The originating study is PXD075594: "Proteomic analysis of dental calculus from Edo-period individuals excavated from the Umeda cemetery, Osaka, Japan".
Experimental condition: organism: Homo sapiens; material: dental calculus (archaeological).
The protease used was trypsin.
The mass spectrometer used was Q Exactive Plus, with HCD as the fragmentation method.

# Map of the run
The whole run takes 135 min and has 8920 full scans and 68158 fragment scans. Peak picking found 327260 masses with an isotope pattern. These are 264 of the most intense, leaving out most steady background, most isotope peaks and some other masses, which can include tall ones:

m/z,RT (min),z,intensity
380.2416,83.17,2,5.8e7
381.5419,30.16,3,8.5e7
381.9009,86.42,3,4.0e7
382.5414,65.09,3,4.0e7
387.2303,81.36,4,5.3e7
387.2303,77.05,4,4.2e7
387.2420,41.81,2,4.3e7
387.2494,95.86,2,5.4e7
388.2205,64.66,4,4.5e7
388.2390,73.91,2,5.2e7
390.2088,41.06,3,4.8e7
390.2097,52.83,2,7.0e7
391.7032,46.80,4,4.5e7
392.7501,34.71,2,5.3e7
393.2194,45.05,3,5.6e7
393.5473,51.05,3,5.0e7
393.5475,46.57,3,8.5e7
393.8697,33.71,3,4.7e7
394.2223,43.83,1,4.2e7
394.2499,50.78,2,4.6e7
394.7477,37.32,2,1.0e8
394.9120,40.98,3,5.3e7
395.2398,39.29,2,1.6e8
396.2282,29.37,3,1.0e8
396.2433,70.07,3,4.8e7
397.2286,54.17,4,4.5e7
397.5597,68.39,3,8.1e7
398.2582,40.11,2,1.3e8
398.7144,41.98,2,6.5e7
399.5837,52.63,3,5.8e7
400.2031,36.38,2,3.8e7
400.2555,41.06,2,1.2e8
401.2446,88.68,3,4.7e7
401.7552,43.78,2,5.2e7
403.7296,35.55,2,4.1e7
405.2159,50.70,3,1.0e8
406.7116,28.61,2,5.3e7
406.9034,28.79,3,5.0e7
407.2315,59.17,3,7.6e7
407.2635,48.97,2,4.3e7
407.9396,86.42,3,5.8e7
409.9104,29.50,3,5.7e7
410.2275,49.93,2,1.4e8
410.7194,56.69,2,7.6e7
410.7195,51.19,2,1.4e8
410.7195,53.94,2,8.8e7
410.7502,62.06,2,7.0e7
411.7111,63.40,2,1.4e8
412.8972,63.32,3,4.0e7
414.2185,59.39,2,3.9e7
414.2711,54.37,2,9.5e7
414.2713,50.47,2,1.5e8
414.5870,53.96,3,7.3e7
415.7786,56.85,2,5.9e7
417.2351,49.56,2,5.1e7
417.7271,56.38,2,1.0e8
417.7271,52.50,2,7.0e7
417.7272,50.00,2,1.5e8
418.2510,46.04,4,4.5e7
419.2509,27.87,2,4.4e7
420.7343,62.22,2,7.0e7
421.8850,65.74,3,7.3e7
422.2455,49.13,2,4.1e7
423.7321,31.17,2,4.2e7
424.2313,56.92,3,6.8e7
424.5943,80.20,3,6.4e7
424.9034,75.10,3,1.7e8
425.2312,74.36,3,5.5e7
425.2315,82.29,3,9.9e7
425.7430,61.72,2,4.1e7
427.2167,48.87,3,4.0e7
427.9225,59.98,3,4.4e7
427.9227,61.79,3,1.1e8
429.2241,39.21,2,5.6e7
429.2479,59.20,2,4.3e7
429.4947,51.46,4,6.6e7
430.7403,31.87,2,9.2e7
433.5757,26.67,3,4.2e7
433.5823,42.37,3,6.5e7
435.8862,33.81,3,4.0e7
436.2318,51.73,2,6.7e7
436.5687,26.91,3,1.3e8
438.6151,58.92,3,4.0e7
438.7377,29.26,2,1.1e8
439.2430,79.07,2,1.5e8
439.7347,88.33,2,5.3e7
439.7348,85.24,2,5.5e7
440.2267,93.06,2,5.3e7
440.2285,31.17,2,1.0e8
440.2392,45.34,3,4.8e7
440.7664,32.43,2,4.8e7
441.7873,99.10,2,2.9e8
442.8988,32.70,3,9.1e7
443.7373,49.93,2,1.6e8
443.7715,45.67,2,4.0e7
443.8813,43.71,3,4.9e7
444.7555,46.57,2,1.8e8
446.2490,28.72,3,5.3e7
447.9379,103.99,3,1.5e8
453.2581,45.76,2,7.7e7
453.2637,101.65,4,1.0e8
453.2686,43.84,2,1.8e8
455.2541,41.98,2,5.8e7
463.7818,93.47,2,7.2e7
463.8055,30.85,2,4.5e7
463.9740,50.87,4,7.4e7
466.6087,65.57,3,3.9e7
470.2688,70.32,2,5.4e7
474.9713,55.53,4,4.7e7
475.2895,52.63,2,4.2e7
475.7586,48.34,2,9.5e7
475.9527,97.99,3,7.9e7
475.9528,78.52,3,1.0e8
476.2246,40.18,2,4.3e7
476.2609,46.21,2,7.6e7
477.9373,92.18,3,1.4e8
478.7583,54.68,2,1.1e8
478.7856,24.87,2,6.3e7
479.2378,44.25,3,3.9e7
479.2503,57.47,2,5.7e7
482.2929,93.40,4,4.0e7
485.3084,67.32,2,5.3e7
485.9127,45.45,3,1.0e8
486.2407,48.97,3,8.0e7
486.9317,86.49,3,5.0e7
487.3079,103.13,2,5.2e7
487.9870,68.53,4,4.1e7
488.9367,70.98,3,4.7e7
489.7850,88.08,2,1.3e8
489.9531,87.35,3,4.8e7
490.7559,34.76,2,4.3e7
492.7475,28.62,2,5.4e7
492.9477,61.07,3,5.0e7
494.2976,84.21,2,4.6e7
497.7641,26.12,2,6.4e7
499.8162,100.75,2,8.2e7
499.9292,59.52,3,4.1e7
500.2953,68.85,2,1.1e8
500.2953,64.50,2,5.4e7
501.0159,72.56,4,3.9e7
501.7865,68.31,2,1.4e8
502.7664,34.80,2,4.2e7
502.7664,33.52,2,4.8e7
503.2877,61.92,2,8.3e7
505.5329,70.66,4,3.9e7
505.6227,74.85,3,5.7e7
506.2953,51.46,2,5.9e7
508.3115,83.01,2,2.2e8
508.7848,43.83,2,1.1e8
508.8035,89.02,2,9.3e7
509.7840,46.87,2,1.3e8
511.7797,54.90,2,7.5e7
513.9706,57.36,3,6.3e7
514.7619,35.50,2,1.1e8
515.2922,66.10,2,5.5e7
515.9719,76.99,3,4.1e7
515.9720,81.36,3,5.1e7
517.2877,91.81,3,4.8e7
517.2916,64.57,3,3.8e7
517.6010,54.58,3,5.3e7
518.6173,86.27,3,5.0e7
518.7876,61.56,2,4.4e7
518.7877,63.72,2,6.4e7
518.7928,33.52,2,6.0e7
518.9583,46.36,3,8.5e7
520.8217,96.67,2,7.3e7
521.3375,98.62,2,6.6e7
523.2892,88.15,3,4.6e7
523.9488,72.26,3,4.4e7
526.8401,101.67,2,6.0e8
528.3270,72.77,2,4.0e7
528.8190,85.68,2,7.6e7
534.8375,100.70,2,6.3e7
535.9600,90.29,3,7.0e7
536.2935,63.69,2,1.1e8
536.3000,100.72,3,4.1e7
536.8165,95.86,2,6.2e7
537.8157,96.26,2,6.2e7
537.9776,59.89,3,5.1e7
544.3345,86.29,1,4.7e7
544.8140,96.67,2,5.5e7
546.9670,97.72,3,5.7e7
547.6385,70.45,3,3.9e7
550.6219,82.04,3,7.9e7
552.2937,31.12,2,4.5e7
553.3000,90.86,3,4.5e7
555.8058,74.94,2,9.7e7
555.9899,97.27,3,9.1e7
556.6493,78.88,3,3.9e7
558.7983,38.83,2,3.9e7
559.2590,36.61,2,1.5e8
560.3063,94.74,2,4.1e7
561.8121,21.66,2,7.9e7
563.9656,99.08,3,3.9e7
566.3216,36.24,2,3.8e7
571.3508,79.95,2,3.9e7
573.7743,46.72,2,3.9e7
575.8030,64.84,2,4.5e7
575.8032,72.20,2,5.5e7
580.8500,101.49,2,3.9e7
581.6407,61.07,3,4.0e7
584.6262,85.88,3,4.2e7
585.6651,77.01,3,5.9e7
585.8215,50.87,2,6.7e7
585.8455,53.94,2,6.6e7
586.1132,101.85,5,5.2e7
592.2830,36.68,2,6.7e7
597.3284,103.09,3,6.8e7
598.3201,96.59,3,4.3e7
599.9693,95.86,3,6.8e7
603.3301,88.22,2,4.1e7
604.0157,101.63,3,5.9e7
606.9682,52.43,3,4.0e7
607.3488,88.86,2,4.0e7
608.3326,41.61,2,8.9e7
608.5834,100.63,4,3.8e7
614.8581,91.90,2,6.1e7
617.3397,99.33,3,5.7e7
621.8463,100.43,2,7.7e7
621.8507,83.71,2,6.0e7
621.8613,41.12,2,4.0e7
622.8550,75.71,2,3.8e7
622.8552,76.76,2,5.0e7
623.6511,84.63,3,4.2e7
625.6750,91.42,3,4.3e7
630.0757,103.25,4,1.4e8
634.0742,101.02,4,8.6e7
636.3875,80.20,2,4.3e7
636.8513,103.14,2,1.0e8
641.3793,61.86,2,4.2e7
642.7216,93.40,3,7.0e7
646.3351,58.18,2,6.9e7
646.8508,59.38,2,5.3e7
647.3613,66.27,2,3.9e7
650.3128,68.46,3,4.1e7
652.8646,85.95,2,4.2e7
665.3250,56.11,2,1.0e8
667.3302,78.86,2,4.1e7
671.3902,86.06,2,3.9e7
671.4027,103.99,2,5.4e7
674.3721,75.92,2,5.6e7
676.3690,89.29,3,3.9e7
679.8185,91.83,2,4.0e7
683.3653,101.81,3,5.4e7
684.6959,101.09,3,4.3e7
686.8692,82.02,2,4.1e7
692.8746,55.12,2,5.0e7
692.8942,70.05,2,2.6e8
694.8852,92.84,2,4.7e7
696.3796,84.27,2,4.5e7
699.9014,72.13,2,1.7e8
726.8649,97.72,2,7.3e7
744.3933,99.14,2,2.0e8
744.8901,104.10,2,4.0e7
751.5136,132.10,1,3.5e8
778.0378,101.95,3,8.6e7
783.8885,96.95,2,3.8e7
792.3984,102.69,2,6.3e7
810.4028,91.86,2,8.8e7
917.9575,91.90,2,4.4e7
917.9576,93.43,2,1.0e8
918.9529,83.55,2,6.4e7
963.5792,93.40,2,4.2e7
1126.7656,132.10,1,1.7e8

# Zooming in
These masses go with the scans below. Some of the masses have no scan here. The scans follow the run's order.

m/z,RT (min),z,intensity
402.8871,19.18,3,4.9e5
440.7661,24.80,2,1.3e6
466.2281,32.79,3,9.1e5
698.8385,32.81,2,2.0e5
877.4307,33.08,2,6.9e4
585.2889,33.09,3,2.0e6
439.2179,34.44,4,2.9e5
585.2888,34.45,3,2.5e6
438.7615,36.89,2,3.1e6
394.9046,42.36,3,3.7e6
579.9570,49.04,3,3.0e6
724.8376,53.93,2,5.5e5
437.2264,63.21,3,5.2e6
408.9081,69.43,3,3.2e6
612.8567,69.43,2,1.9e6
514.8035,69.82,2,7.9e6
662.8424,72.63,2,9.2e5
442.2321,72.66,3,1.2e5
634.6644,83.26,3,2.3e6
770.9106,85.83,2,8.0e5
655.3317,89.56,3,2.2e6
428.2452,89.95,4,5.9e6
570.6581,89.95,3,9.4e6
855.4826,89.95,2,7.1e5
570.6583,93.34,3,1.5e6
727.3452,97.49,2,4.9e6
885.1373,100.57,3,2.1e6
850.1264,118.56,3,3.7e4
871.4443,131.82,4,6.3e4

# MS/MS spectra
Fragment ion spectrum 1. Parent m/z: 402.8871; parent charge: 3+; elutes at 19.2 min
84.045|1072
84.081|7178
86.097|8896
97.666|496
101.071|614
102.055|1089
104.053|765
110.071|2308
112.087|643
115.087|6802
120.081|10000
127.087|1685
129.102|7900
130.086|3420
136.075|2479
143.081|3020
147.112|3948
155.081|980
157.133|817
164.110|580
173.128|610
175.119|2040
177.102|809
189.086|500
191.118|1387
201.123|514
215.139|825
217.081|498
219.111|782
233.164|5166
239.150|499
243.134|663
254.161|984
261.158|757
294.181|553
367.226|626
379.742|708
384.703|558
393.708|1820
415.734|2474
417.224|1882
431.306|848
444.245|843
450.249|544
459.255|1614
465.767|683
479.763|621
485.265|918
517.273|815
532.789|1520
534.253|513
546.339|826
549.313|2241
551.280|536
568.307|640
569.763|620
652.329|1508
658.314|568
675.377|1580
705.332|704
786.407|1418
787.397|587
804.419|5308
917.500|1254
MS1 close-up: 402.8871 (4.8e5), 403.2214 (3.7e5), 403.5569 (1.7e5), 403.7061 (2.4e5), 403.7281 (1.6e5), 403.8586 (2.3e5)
ID: AAFIEEN[+0.9840]RKK
Assignment confidence: 98%
Matched peaks:
- immonium F, 120.08
- immonium L/I, 86.10
- y1-H2O, 129.10
- immonium K-NH3, 84.08
- a2, 115.09
- y6, 804.42
- internal-FI-CO, 233.16
- y1, 147.11
- y1-NH3, 130.09
- b2, 143.08
- y6-H2O^2, 393.71
- y7^2, 459.26
- y5, 675.38
- y8^2, 532.79
- y6-H2O, 786.41
- internal-AF-CO, 191.12
- y7, 917.50
- immonium E, 102.06
- immonium E-H2O, 84.05
- y3, 431.31
- y4, 546.34
- internal-IE-CO, 215.14
- internal-AF, 219.11
- internal-FI, 261.16
- internal-IE, 243.13
- immonium R-NH3, 112.09
- y9^2, 568.31
- y6-NH3, 787.40
- y7-H2O^2, 450.25

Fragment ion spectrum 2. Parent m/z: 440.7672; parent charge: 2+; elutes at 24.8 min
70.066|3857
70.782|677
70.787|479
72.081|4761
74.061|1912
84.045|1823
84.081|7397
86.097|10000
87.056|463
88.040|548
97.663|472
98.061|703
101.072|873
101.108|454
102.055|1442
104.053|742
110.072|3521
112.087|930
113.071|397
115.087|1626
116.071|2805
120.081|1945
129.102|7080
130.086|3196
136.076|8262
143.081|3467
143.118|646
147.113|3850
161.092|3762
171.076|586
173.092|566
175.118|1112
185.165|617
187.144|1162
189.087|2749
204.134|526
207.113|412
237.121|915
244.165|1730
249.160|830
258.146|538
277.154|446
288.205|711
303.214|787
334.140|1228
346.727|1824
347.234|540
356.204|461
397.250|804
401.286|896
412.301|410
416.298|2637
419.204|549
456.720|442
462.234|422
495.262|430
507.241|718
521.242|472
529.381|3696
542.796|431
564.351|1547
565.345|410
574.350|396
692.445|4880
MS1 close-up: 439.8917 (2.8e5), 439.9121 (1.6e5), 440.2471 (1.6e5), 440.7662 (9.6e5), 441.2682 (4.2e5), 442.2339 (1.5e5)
ID: STYLKLR
Assignment confidence: 95%
Matched peaks:
- immonium L/I, 86.10
- immonium Y, 136.08
- immonium K-NH3, 84.08
- y5, 692.45
- a2, 161.09
- y4, 529.38
- b2, 189.09
- y3, 416.30
- immonium T, 74.06
- y5^2, 346.73
- b3-H2O, 334.14
- y1, 175.12
- immonium R-NH3, 112.09
- y6^2, 397.25
- y2, 288.21
- b2-H2O, 171.08
- immonium K, 101.11

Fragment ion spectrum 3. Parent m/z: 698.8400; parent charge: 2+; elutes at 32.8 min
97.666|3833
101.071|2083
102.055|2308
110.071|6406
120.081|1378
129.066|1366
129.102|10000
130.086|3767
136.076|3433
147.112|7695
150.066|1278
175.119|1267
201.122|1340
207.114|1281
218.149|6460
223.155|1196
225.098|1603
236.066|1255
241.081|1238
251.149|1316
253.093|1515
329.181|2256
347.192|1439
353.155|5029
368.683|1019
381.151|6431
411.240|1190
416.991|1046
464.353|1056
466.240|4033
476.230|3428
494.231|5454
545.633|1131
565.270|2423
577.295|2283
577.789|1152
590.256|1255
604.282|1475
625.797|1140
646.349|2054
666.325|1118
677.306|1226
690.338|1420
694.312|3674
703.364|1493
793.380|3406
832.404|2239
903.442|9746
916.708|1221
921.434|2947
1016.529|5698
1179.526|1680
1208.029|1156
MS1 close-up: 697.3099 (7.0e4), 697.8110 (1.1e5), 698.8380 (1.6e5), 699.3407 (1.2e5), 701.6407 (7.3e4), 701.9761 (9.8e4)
ID: GADHLAQ[+0.9840]VQQ[+0.9840]EAK
Assignment confidence: 98%
Matched peaks:
- y1-H2O, 129.10
- y8, 903.44
- y1, 147.11
- y2, 218.15
- b4, 381.15
- immonium H, 110.07
- y9, 1016.53
- b5, 494.23
- a4, 353.16
- a5, 466.24
- y1-NH3, 130.09
- b7, 694.31
- y4, 476.23
- b8, 793.38
- b9, 921.43
- b6, 565.27
- immonium E, 102.06
- y10^2, 577.30
- y3-H2O, 329.18
- y7, 832.40
- a2, 101.07
- b11, 1179.53
- internal-DH-CO, 225.10
- internal-DH, 253.09
- y6, 703.36
- y5, 604.28
- y3, 347.19
- b2, 129.07
- y2-NH3, 201.12
- internal-HL, 251.15
- b11^2, 590.26
- internal-HL-CO, 223.16
- b12^2, 625.80

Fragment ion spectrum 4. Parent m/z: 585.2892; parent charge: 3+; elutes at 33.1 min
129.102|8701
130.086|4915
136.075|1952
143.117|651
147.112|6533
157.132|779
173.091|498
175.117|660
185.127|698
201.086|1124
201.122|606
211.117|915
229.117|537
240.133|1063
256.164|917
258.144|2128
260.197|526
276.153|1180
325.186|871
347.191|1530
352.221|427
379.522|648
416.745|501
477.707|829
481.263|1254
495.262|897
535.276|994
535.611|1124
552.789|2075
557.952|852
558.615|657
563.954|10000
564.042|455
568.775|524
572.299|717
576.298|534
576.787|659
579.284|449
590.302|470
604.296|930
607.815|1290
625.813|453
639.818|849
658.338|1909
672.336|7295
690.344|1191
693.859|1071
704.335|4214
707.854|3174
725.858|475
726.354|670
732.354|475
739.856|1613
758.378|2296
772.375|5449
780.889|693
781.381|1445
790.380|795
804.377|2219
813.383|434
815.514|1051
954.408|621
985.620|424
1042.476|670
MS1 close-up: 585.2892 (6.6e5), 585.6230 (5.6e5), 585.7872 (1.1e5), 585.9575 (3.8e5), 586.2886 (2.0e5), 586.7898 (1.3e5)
ID: ARLARYEEM[+15.9949]AAEAEK
Assignment confidence: 99%
Matched peaks:
- p-CH4SO^3, 563.95
- y1-H2O, 129.10
- y1, 147.11
- y1-NH3, 130.09
- b12^2, 704.34
- b14^2, 804.38
- y2-H2O, 258.14
- immonium Y, 136.08
- b13^2, 739.86
- y3, 347.19
- y2, 276.15
- b10^2, 604.30
- b2-NH3, 211.12
- b8^2, 495.26
- b11^2, 639.82
- b9^2, 568.78
- p-H2O^3, 579.28

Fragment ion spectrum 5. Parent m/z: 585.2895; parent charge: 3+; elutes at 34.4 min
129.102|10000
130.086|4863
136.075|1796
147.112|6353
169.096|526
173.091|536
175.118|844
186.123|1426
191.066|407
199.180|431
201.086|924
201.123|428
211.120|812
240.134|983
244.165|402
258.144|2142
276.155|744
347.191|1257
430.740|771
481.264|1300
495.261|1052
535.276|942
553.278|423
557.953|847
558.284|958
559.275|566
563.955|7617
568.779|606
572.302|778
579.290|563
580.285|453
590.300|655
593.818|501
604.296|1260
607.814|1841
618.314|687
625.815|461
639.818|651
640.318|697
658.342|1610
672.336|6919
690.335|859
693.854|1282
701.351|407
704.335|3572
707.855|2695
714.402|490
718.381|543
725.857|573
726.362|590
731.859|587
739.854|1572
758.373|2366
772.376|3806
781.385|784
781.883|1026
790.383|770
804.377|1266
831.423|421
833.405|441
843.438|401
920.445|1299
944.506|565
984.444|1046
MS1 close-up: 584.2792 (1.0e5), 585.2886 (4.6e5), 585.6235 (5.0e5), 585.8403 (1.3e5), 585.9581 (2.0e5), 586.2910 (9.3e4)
Same precursor as scan 4. Recurring here: scan 4's b10^2, b11^2, b12^2, b13^2, b14^2, y1, y2 and y3.
ID: ARLARYEEM[+15.9949]AAEAEK
Assignment confidence: 99%
Matched peaks:
- y1-H2O, 129.10
- p-CH4SO^3, 563.96
- y1, 147.11
- y1-NH3, 130.09
- b12^2, 704.34
- y2-H2O, 258.14
- immonium Y, 136.08
- b13^2, 739.85
- b14^2, 804.38
- b10^2, 604.30
- y3, 347.19
- b8^2, 495.26
- b2-NH3, 211.12
- b7^2, 430.74
- y2, 276.16
- b11^2 13C, 640.32
- y6, 618.31
- b11^2, 639.82
- b9^2, 568.78
- p-H2O^3, 579.29
- b6-NH3, 714.40
- y14-NH3^2, 833.41
- b7-NH3, 843.44

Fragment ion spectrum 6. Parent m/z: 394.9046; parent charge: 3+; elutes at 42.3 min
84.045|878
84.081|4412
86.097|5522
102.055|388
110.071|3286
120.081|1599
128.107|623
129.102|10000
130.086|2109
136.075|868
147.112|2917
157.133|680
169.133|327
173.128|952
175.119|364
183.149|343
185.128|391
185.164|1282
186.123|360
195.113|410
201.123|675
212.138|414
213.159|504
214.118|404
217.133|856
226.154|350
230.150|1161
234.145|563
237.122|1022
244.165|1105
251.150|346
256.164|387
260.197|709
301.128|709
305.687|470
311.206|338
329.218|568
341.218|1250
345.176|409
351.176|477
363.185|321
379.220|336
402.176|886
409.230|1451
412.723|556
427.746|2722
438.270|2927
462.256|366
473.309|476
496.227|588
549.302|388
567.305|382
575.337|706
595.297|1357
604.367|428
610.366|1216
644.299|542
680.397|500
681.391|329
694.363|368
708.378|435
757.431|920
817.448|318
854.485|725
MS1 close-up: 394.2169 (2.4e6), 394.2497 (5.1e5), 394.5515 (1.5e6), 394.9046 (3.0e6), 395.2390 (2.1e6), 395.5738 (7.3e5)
ID: TKVPFHNVIK
Assignment confidence: 99%
Matched peaks:
- y1-H2O, 129.10
- immonium L/I, 86.10
- immonium K-NH3, 84.08
- immonium H, 110.07
- y1, 147.11
- y7^2, 427.75
- y1-NH3, 130.09
- immonium F, 120.08
- internal-PFHNV, 595.30
- y5, 610.37
- b2, 230.15
- y6, 757.43
- y7, 854.49
- y2, 260.20
- internal-PFHN, 496.23
- b3, 329.22
- b7^2, 412.72
- internal-HNV, 351.18
- y4, 473.31
- y5^2, 305.69
- internal-PFHNVI, 708.38
- b2-H2O, 212.14
- b8^2, 462.26
- b3-H2O, 311.21
- y6^2, 379.22

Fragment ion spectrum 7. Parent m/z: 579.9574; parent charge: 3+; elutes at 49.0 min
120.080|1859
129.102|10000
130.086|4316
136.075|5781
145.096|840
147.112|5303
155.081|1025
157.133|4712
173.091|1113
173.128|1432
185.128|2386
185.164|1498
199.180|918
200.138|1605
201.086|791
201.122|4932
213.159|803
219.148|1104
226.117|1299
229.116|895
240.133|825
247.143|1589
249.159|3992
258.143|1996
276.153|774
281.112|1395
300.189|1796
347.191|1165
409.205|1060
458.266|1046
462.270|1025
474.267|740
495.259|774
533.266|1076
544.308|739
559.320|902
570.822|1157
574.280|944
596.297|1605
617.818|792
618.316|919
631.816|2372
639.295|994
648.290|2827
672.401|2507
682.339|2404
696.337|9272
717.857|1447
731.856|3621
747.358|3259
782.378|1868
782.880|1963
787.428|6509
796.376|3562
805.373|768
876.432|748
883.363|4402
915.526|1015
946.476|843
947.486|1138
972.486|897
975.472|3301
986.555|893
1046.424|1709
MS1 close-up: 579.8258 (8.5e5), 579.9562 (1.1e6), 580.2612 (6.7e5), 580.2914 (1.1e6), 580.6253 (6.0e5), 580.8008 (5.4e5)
Compared with scan 4, the neutral mass is about 16.00 Da lighter. Shared peaks include that scan's b8^2, y1, y2 and y3. Moved by the same mass, divided by the ion's charge: scan 4's b10^2 to 596.30, b11^2 to 631.82, b12^2 to 696.34, b13^2 to 731.86, b14^2 to 796.38.
ID: ARLARYEEMAAEAEK
Assignment confidence: 99%
Matched peaks:
- y1-H2O, 129.10
- b12^2, 696.34
- immonium Y, 136.08
- y1, 147.11
- y1-NH3, 130.09
- b13^2, 731.86
- b14^2, 796.38
- b11^2, 631.82
- y2-H2O, 258.14
- b10^2, 596.30
- y3, 347.19
- p-NH3^3, 574.28
- b8-NH3, 972.49
- y2, 276.15
- b8^2, 495.26

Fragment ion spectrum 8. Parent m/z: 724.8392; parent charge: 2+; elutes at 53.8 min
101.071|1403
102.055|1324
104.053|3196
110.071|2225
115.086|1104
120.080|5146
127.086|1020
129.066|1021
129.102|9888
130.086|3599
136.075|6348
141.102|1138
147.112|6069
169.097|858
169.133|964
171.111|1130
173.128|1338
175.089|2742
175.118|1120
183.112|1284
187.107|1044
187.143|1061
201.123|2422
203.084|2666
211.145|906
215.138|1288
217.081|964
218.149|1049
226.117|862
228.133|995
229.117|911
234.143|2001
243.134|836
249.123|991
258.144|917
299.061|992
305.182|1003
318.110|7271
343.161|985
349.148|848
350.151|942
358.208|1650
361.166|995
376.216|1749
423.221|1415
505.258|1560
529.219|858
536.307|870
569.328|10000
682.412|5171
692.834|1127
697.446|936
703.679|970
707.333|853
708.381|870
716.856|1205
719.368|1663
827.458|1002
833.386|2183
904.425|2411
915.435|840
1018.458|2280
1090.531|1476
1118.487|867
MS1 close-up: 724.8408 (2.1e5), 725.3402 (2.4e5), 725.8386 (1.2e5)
ID: MADLNANDVEAASK
Assignment confidence: 99%
Matched peaks:
- y1-H2O, 129.10
- b3, 318.11
- y1, 147.11
- y1-NH3, 130.09
- immonium M, 104.05
- a2, 175.09
- b2, 203.08
- y9, 904.43
- y10, 1018.46
- y8, 833.39
- y2, 234.14
- y4, 376.22
- y7, 719.37
- y4-H2O, 358.21
- y5, 505.26
- immonium E, 102.06
- y3, 305.18
- internal-DLN, 343.16

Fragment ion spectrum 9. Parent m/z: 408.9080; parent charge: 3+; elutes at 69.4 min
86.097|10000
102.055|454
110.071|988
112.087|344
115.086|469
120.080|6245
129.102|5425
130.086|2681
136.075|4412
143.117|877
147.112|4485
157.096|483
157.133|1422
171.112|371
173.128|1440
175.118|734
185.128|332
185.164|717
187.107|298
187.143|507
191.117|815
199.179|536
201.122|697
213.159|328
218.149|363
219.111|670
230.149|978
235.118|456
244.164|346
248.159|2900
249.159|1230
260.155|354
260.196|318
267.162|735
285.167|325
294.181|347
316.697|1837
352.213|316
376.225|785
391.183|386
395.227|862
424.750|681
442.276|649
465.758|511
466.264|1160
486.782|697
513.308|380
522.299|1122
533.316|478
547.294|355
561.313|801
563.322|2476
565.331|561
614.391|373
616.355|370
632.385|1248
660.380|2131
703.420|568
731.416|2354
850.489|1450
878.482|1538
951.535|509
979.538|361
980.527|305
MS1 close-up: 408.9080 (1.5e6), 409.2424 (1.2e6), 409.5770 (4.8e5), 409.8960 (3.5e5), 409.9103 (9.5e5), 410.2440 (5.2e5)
ID: VGARYLVAFTK
Assignment confidence: 99%
Matched peaks:
- immonium L/I, 86.10
- immonium F, 120.08
- a2, 129.10
- y1, 147.11
- immonium Y, 136.08
- y2, 248.16
- y1-NH3, 130.09
- y10^2, 563.32
- b6, 660.38
- a6, 632.39
- y4, 466.26
- y2-H2O, 230.15
- internal-VA-CO, 143.12
- y3, 395.23
- internal-AF-CO, 191.12
- internal-LV-CO, 185.16
- internal-AF, 219.11
- y5, 565.33
- b2, 157.10
- internal-VA, 171.11
- b5, 547.29
- immonium R-NH3, 112.09
- internal-LV, 213.16
- internal-GAR, 285.17

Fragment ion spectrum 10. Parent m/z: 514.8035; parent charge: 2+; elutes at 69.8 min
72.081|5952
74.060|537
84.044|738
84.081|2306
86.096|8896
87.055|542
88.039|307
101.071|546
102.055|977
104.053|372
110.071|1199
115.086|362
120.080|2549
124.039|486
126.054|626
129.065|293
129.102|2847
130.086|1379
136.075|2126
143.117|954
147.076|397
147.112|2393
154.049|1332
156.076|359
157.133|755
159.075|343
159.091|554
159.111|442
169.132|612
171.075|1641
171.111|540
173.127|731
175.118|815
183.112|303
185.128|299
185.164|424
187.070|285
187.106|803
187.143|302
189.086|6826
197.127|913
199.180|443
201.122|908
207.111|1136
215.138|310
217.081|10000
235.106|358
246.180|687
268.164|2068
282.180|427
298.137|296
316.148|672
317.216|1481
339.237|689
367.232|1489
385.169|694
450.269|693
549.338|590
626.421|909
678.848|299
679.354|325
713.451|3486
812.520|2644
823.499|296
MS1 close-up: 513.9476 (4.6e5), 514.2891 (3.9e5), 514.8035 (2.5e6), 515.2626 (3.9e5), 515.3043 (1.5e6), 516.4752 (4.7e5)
ID: SEVSIPVAVK
Assignment confidence: 99%
Matched peaks:
- b2, 217.08
- immonium L/I, 86.10
- a2, 189.09
- immonium V, 72.08
- y7, 713.45
- y1-H2O, 129.10
- y8, 812.52
- y1, 147.11
- immonium K-NH3, 84.08
- internal-PVA, 268.16
- internal-PVAV, 367.23
- y3, 317.22
- y1-NH3, 130.09
- immonium E, 102.06
- internal-VA-CO, 143.12
- internal-PV, 197.13
- y6, 626.42
- internal-SI, 201.12
- internal-VS, 187.11
- immonium E-H2O, 84.04
- internal-SI-CO, 173.13
- b4-H2O, 385.17
- y2, 246.18
- b3, 316.15
- internal-PV-CO, 169.13
- internal-VA, 171.11
- internal-VS-CO, 159.11
- internal-SI-H2O, 183.11
- b3-H2O, 298.14

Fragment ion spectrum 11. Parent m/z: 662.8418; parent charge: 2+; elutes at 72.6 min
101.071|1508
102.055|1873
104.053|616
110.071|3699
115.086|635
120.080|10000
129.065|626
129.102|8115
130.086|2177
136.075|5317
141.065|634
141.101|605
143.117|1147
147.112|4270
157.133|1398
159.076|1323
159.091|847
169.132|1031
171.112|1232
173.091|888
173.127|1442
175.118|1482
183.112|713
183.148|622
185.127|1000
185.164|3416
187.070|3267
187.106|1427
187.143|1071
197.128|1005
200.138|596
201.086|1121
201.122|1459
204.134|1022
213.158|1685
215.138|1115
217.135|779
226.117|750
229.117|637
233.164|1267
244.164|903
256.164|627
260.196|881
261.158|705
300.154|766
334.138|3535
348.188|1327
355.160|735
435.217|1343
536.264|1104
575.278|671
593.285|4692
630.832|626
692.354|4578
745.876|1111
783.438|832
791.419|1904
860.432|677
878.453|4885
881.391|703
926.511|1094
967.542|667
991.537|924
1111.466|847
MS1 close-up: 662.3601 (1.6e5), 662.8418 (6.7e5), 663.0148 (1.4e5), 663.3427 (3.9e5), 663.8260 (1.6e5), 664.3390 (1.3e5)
ID: GEFLSVVGTSGSGK
Assignment confidence: 99%
Matched peaks:
- immonium F, 120.08
- y1-H2O, 129.10
- y10, 878.45
- y7, 593.29
- y8, 692.35
- y1, 147.11
- b3, 334.14
- b2, 187.07
- y1-NH3, 130.09
- y9, 791.42
- immonium E, 102.06
- internal-LS, 201.12
- internal-LS-CO, 173.13
- y2-NH3, 187.11
- y5, 435.22
- y4, 348.19
- a2, 159.08
- internal-FL-CO, 233.16
- y6, 536.26
- y2, 204.13
- y11, 991.54
- internal-LS-H2O, 183.11
- internal-FL, 261.16
- y7-H2O, 575.28
- internal-VVG, 256.16

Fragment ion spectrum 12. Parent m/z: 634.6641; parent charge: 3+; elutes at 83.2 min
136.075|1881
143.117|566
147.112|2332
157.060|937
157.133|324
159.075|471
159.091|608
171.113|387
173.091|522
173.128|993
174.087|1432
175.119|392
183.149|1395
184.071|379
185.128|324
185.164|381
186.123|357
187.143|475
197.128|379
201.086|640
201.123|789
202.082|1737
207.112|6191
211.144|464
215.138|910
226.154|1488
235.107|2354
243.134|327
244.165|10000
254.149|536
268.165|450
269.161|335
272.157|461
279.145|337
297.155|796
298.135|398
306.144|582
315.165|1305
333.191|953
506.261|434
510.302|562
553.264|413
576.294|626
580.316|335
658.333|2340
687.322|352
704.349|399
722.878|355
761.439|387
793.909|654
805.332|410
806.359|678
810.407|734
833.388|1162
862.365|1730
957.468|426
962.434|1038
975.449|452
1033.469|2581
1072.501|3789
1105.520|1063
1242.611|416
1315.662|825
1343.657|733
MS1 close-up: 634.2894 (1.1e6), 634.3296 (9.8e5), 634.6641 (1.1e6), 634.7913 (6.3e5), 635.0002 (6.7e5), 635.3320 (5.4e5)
ID: NSLTGLPIGGGKGGADFDPK isolated at M+1
Assignment confidence: 90%
Matched peaks:
- y2, 244.17
- y14^2, 658.33
- y1, 147.11
- b2, 202.08
- y2-H2O, 226.15
- a2, 174.09
- b3, 315.17
- y12, 1105.52
- y14, 1315.66
- b3-H2O, 297.16
- y8, 806.36
- y17^2, 793.91
- internal-PIGGGK, 510.30
- internal-LTG-H2O, 254.15
- internal-LTG, 272.16
- internal-GLP, 268.17
- y4, 506.26
- y12^2, 553.26
- b2-H2O, 184.07

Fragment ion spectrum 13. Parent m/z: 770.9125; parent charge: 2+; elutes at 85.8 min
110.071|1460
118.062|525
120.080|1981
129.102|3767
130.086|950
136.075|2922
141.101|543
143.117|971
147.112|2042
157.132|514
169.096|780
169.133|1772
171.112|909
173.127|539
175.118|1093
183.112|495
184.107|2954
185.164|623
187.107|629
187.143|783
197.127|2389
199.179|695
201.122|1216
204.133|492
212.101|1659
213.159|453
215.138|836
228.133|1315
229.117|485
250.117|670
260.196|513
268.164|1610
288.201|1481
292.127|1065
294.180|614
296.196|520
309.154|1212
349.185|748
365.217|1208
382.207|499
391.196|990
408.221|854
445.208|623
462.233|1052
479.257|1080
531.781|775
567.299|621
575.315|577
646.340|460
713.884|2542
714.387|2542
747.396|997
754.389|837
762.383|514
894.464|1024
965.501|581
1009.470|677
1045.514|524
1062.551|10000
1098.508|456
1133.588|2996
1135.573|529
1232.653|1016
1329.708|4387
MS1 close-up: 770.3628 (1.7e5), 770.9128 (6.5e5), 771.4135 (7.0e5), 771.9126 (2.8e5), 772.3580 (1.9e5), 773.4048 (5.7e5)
ID: NPPVAPAFTASAELR
Assignment confidence: 99%
Matched peaks:
- y10, 1062.55
- y13, 1329.71
- y11, 1133.59
- a2, 184.11
- y14^2, 713.88
- y14^2 13C, 714.39
- internal-PV, 197.13
- immonium F, 120.08
- internal-PV-CO, 169.13
- b2, 212.10
- internal-PVA, 268.16
- y2, 288.20
- b3, 309.15
- internal-PPVA, 365.22
- y1, 175.12
- b5, 479.26
- b3-NH3, 292.13
- b5-NH3, 462.23
- y8, 894.46
- y12, 1232.65
- y7, 747.40
- b4-NH3, 391.20
- internal-VA-CO, 143.12
- internal-VA, 171.11
- b4, 408.22
- internal-AP, 169.10
- y10^2, 531.78
- y11^2, 567.30
- internal-PPV, 294.18
- y9, 965.50
- y5, 575.32
- internal-AP-CO, 141.10
- y10-NH3, 1045.51
- p-NH3^2, 762.38

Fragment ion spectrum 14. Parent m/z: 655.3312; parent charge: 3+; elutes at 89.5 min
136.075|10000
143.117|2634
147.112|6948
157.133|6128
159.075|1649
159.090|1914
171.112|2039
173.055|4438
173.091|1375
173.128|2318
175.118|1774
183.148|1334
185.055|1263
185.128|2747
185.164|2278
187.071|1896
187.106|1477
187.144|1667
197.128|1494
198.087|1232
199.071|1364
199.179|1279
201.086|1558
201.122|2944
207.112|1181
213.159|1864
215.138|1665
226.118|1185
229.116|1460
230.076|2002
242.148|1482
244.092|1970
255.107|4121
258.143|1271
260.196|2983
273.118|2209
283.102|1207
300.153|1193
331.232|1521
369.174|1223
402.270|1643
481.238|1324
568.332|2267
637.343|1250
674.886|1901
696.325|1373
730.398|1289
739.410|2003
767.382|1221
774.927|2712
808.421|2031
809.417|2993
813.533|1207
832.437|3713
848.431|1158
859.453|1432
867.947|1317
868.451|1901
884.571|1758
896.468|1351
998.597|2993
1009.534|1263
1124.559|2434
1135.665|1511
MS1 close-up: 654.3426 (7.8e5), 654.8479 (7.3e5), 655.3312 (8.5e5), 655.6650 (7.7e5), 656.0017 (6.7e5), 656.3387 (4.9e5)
ID: GDGADAEAAAHNAALQVAALK
Assignment confidence: 99%
Matched peaks:
- y1, 147.11
- b2, 173.06
- y17^2, 832.44
- y10, 998.60
- y2, 260.20
- y16^2, 774.93
- y11^2, 568.33
- y15^2, 739.41
- b3, 230.08
- internal-DGA, 244.09
- y14^2, 674.89
- y4, 402.27
- y3, 331.23
- y11, 1135.67
- internal-VAA, 242.15
- y18-NH3^2, 859.45
- y19^2, 896.47
- y15-H2O^2, 730.40
- b4-H2O, 283.10

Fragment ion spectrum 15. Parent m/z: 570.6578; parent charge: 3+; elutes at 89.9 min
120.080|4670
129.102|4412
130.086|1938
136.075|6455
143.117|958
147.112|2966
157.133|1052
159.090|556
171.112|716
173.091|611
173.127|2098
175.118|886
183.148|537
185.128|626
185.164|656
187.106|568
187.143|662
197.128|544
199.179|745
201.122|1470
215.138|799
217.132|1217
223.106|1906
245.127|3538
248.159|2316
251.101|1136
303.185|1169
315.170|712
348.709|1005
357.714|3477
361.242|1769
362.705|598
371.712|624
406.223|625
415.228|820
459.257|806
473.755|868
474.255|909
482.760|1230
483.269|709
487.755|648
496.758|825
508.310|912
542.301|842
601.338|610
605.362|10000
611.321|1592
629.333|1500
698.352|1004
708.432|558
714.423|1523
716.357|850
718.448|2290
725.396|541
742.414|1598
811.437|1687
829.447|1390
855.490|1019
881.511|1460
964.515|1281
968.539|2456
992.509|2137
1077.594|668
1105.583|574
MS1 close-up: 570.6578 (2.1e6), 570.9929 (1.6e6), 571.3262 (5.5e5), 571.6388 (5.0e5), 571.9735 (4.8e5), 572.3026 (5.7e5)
ID: KREGASLSYLPFITK
Assignment confidence: 99%
Matched peaks:
- y5, 605.36
- immonium Y, 136.08
- immonium F, 120.08
- y1-H2O, 129.10
- internal-PF, 245.13
- y1, 147.11
- y8, 968.54
- y2, 248.16
- y6, 718.45
- b9, 992.51
- internal-SL-CO, 173.13
- y1-NH3, 130.09
- internal-SY-CO, 223.11
- y3, 361.24
- b8-H2O, 811.44
- b7, 742.41
- b6-H2O, 611.32
- a7, 714.42
- b6, 629.33
- internal-SL, 201.12
- y7, 881.51
- b8, 829.45
- a9, 964.52
- internal-PF-CO, 217.13
- y5^2, 303.19
- internal-SY, 251.10
- y4, 508.31
- b5, 542.30
- b9^2, 496.76
- b8^2, 415.23
- internal-PFIT, 459.26
- internal-IT, 215.14
- b6^2, 315.17
- a10, 1077.59
- internal-IT-CO, 187.14
- b9-H2O^2, 487.76
- b8-H2O^2, 406.22
- b7^2, 371.71
- a6, 601.34
- b7-H2O^2, 362.71
- b10, 1105.58
- internal-IT-H2O, 197.13
- b7-NH3, 725.40

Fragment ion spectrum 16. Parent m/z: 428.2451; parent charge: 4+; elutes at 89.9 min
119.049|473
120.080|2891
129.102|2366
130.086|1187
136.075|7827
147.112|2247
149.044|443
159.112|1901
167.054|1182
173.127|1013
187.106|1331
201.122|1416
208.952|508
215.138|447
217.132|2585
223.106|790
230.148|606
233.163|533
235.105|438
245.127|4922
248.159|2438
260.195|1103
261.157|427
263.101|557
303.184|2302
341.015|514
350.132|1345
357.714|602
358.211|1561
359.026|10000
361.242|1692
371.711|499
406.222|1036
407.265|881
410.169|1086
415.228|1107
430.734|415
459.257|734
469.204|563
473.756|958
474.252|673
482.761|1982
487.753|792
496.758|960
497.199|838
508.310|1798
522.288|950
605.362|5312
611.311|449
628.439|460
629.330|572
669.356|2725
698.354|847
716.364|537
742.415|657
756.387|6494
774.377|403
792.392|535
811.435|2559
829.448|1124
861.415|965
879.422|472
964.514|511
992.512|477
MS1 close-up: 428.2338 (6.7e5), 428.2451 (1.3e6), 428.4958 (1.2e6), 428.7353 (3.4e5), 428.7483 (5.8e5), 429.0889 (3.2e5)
The same neutral mass as scan 15, in a different charge state and at about the same time. Shared peaks include scan 15's b9, b9^2, y1, y2, y3, y4, y5 and y5^2.
ID: KREGASLSYLPFITK
Assignment confidence: 99%
Matched peaks:
- immonium Y, 136.08
- y5, 605.36
- immonium F, 120.08
- b8-H2O, 811.44
- y2, 248.16
- y1-H2O, 129.10
- y5^2, 303.18
- y1, 147.11
- y4, 508.31
- y3, 361.24
- internal-LPF, 358.21
- y1-NH3, 130.09
- b8, 829.45
- b8^2, 415.23
- b8-H2O^2, 406.22
- b9^2, 496.76
- b9-H2O^2, 487.75
- internal-PFIT, 459.26
- b7, 742.42
- y2-H2O, 230.15
- b6, 629.33
- a9, 964.51
- b7^2, 371.71
- b9, 992.51

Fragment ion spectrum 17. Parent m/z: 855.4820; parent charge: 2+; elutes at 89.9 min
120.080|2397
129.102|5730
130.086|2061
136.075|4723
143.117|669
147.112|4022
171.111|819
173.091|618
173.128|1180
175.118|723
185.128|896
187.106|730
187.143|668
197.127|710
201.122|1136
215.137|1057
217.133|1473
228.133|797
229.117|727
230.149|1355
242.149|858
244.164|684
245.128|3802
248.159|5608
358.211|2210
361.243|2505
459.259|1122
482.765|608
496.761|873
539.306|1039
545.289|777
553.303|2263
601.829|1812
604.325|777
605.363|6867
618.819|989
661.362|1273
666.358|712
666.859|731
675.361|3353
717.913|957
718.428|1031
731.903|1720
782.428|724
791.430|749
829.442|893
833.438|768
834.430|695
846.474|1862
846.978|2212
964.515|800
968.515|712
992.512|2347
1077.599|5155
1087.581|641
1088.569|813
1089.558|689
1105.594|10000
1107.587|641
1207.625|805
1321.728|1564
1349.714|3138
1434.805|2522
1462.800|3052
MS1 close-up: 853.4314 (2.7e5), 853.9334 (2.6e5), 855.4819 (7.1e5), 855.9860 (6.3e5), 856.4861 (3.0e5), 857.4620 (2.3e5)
The same neutral mass as scan 16, in a different charge state and at about the same time. Shared peaks include that scan's b8, b9, b9^2, y1, y2, y3 and y5.
ID: KREGASLSYLPFITK
Assignment confidence: 99%
Matched peaks:
- b10, 1105.59
- y5, 605.36
- y1-H2O, 129.10
- y2, 248.16
- a10, 1077.60
- immonium Y, 136.08
- y1, 147.11
- internal-PF, 245.13
- b12^2, 675.36
- b12, 1349.71
- b13, 1462.80
- a13, 1434.81
- y3, 361.24
- immonium F, 120.08
- b9, 992.51
- b10^2, 553.30
- p-H2O^2 13C, 846.98
- internal-LPF, 358.21
- y1-NH3, 130.09
- p-H2O^2, 846.47
- b11^2, 601.83
- b13^2, 731.90
- a12, 1321.73
- internal-PF-CO, 217.13
- y2-H2O, 230.15
- internal-SL-CO, 173.13
- internal-SL, 201.12
- internal-PFIT, 459.26
- internal-IT, 215.14
- b8, 829.44
- b9^2, 496.76
- b10-NH3, 1088.57
- a9, 964.52
- y14^2, 791.43
- b12-H2O^2 13C, 666.86
- b14^2, 782.43
- b12-H2O^2, 666.36
- internal-IT-H2O, 197.13
- internal-IT-CO, 187.14
- b10-H2O, 1087.58

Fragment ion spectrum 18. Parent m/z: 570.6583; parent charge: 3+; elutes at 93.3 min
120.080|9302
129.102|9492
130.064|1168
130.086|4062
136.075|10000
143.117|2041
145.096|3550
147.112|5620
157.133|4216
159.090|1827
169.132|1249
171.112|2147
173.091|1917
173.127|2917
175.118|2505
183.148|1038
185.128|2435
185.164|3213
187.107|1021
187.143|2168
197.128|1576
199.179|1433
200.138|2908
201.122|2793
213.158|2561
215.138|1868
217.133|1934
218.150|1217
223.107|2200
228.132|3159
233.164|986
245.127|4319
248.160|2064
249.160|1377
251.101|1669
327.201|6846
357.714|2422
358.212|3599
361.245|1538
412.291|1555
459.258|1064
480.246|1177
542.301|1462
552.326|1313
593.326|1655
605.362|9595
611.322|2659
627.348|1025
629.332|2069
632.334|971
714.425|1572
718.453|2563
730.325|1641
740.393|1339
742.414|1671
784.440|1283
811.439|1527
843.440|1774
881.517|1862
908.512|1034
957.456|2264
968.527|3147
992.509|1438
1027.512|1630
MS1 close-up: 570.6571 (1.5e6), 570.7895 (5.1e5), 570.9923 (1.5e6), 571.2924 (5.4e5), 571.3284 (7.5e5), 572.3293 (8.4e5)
The same precursor as scan 15, but 3 min later. The peaks in common include that scan's b9, y1, y2, y3, y5, y6, y7 and y8.
ID: KREGASLSYLPFITK
Assignment confidence: 99%
Matched peaks:
- immonium Y, 136.08
- y5, 605.36
- y1-H2O, 129.10
- immonium F, 120.08
- y1, 147.11
- y1-NH3, 130.09
- internal-LPF, 358.21
- y8, 968.53
- b6-H2O, 611.32
- y6, 718.45
- b6, 629.33
- y2, 248.16
- y7, 881.52
- b7, 742.41
- a7, 714.43
- y3, 361.25
- b8-H2O, 811.44
- b5, 542.30
- b9, 992.51
- internal-PFIT, 459.26

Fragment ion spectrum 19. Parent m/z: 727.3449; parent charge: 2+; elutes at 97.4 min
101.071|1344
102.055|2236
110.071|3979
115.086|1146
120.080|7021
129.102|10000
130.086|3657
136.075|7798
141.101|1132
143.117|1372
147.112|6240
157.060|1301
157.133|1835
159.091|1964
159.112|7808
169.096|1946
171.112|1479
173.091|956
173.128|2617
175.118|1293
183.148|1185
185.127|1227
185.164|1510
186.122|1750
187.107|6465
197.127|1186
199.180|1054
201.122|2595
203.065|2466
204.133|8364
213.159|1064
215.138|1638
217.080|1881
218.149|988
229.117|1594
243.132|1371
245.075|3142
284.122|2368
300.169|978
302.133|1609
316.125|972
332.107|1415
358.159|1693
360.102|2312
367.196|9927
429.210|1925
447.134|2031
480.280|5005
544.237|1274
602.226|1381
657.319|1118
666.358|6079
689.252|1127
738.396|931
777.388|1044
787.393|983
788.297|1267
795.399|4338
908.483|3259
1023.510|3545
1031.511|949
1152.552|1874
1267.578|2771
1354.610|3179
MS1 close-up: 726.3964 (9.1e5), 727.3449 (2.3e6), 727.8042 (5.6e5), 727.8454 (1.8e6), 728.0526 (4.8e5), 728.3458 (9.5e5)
ID: VSDEDLEWLYGK
Assignment confidence: 99%
Matched peaks:
- y1-H2O, 129.10
- y3, 367.20
- y2, 204.13
- a2, 159.11
- immonium Y, 136.08
- b2, 187.11
- y1, 147.11
- y5, 666.36
- y4, 480.28
- y6, 795.40
- y1-NH3, 130.09
- y8, 1023.51
- y7, 908.48
- y11, 1354.61
- internal-DE, 245.08
- y10, 1267.58
- internal-DL-CO, 201.12
- internal-SD, 203.07
- b3-H2O, 284.12
- internal-DED, 360.10
- immonium E, 102.06
- internal-SDED, 447.13
- immonium W, 159.09
- b2-H2O, 169.10
- internal-LEW, 429.21
- internal-DE-CO, 217.08
- y9, 1152.55
- y2-H2O, 186.12
- internal-EDL, 358.16
- internal-LE-CO, 215.14
- b3, 302.13
- internal-DL, 229.12
- internal-SDE, 332.11
- internal-LE, 243.13
- internal-DLEW, 544.24
- y6-H2O, 777.39
- internal-WL, 300.17
- internal-EW, 316.13

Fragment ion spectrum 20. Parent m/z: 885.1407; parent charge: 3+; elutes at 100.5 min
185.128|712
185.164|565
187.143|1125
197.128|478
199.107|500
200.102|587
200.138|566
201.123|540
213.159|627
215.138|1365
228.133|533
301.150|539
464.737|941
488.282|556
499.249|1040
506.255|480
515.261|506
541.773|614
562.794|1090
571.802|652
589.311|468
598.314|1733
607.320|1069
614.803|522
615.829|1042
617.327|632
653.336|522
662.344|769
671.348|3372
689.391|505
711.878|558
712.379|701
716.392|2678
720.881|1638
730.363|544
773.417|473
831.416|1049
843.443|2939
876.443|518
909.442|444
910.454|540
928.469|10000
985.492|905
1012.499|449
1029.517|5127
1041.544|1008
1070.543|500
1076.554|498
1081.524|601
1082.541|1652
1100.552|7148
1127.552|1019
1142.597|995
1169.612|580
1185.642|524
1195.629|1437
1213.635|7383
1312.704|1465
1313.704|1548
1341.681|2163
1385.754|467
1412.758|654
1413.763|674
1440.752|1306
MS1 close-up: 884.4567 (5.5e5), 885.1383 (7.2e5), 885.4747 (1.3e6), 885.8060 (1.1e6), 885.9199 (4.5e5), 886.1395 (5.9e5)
ID: LTGWGRTAPTTAQVLATPDVEEIAR
Assignment confidence: 90%
Matched peaks:
- y8, 928.47
- b12, 1213.64
- y10, 1100.55
- y9, 1029.52
- b13^2, 671.35
- b8, 843.44
- y6, 716.39
- b13, 1341.68
- b12-H2O^2, 598.31
- y10-H2O, 1082.54
- b14^2, 720.88
- y12 13C, 1313.70
- y12, 1312.70
- b12-H2O, 1195.63
- b2, 215.14
- b14, 1440.75
- a2, 187.14
- b11-H2O^2, 562.79
- b12^2, 607.32
- y7, 831.42
- internal-PTTAQ, 499.25
- b10, 1041.54
- b11, 1142.60
- y8^2, 464.74
- b13-H2O^2, 662.34
- internal-LA, 185.13
- b14-H2O^2 13C, 712.38
- a14 13C, 1413.76
- a14, 1412.76
- b11^2, 571.80
- y5, 617.33
- internal-VL, 213.16
- y10-H2O^2, 541.77
- internal-AQ, 200.10
- internal-QV-CO, 200.14
- internal-VL-CO, 185.16
- b14-H2O^2, 711.88
- y4, 488.28
- y8-H2O, 910.45
- internal-TAQ, 301.15
- internal-QV, 228.13
- b5, 515.26
- internal-PT, 199.11
- y9-H2O^2, 506.26
- b2-H2O, 197.13
- y9-NH3, 1012.50

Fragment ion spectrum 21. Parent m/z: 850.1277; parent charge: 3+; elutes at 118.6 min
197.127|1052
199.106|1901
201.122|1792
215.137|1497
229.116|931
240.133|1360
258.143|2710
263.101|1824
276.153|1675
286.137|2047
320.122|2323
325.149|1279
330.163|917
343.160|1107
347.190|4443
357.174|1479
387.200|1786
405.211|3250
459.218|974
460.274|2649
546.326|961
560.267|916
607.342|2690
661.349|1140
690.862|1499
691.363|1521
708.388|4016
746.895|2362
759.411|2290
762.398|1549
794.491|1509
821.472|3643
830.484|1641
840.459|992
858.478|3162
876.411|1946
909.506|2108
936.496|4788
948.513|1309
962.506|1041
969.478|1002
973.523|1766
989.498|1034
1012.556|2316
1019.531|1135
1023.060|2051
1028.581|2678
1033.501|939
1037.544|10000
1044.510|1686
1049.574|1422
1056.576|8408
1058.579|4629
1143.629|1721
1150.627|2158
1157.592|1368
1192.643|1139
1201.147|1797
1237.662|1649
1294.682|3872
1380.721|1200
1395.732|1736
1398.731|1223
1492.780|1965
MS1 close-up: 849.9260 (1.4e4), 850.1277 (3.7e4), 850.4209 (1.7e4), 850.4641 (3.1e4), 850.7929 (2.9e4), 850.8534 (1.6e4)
ID: FDGLAVRVPTPTGSLTDLTFIAEK
Assignment confidence: 99%
Matched peaks:
- y9, 1037.54
- b10, 1056.58
- y8, 936.50
- y20^2, 1058.58
- y3, 347.19
- y6, 708.39
- y12, 1294.68
- y7, 821.47
- b8, 858.48
- y2-H2O, 258.14
- y5, 607.34
- a10, 1028.58
- y4, 460.27
- y14^2, 746.90
- b3, 320.12
- b7, 759.41
- y10, 1150.63
- y19^2, 1023.06
- internal-DGL, 286.14
- y14, 1492.78
- internal-PT, 199.11
- b2, 263.10
- y23^2, 1201.15
- internal-SL, 201.12
- y18^2, 973.52
- y13, 1395.73
- y22^2, 1143.63
- y2, 276.15
- y11, 1237.66
- a8, 830.48
- y6-NH3, 691.36
- b14-H2O^2, 690.86
- internal-LT, 215.14
- internal-DGLA, 357.17
- y20-H2O^2, 1049.57
- b14, 1398.73
- b14-H2O, 1380.72
- y9-H2O, 1019.53
- internal-PTGS, 343.16
- internal-VP, 197.13
- b19-H2O^2, 962.51
- b8-H2O, 840.46
- internal-DL, 229.12
- y3-NH3, 330.16

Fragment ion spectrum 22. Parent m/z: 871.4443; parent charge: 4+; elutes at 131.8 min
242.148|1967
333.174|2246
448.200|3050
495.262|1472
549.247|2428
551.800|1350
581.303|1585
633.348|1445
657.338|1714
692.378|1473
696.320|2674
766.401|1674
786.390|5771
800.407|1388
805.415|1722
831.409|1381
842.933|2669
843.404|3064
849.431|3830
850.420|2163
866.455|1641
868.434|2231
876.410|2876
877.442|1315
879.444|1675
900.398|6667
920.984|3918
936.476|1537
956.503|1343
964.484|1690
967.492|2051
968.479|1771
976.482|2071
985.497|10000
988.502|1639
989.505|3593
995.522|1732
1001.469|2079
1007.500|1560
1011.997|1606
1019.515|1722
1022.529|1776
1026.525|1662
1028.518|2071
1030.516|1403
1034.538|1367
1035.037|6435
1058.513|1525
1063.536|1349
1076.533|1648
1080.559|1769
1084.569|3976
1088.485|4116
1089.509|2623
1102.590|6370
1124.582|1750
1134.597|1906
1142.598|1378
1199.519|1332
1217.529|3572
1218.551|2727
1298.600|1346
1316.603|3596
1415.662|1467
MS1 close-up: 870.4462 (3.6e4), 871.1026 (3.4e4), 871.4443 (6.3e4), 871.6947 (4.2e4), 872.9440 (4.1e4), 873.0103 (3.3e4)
ID: unidentified

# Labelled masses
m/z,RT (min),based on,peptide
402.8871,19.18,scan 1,AAFIEEN[+0.9840]RKK
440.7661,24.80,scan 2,STYLKLR
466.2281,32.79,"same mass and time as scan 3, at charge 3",GADHLAQ[+0.9840]VQQ[+0.9840]EAK
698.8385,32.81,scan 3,GADHLAQ[+0.9840]VQQ[+0.9840]EAK
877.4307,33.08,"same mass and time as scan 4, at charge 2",ARLARYEEM[+15.9949]AAEAEK
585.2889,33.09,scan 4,ARLARYEEM[+15.9949]AAEAEK
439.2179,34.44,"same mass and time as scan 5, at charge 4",ARLARYEEM[+15.9949]AAEAEK
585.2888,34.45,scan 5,ARLARYEEM[+15.9949]AAEAEK
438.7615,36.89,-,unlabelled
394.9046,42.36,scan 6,TKVPFHNVIK
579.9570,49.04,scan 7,ARLARYEEMAAEAEK
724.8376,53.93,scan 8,MADLNANDVEAASK
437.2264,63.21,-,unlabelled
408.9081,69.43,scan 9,VGARYLVAFTK
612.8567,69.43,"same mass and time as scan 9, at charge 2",VGARYLVAFTK
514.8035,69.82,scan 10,SEVSIPVAVK
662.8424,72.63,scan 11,GEFLSVVGTSGSGK
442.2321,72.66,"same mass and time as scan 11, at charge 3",GEFLSVVGTSGSGK
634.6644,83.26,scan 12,NSLTGLPIGGGKGGADFDPK isolated at M+1
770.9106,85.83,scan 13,NPPVAPAFTASAELR
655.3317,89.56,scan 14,GDGADAEAAAHNAALQVAALK
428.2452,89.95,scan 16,KREGASLSYLPFITK
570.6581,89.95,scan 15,KREGASLSYLPFITK
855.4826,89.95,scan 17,KREGASLSYLPFITK
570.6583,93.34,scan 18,KREGASLSYLPFITK
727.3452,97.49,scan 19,VSDEDLEWLYGK
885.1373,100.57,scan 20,LTGWGRTAPTTAQVLATPDVEEIAR
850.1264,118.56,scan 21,FDGLAVRVPTPTGSLTDLTFIAEK
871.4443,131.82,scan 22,unlabelled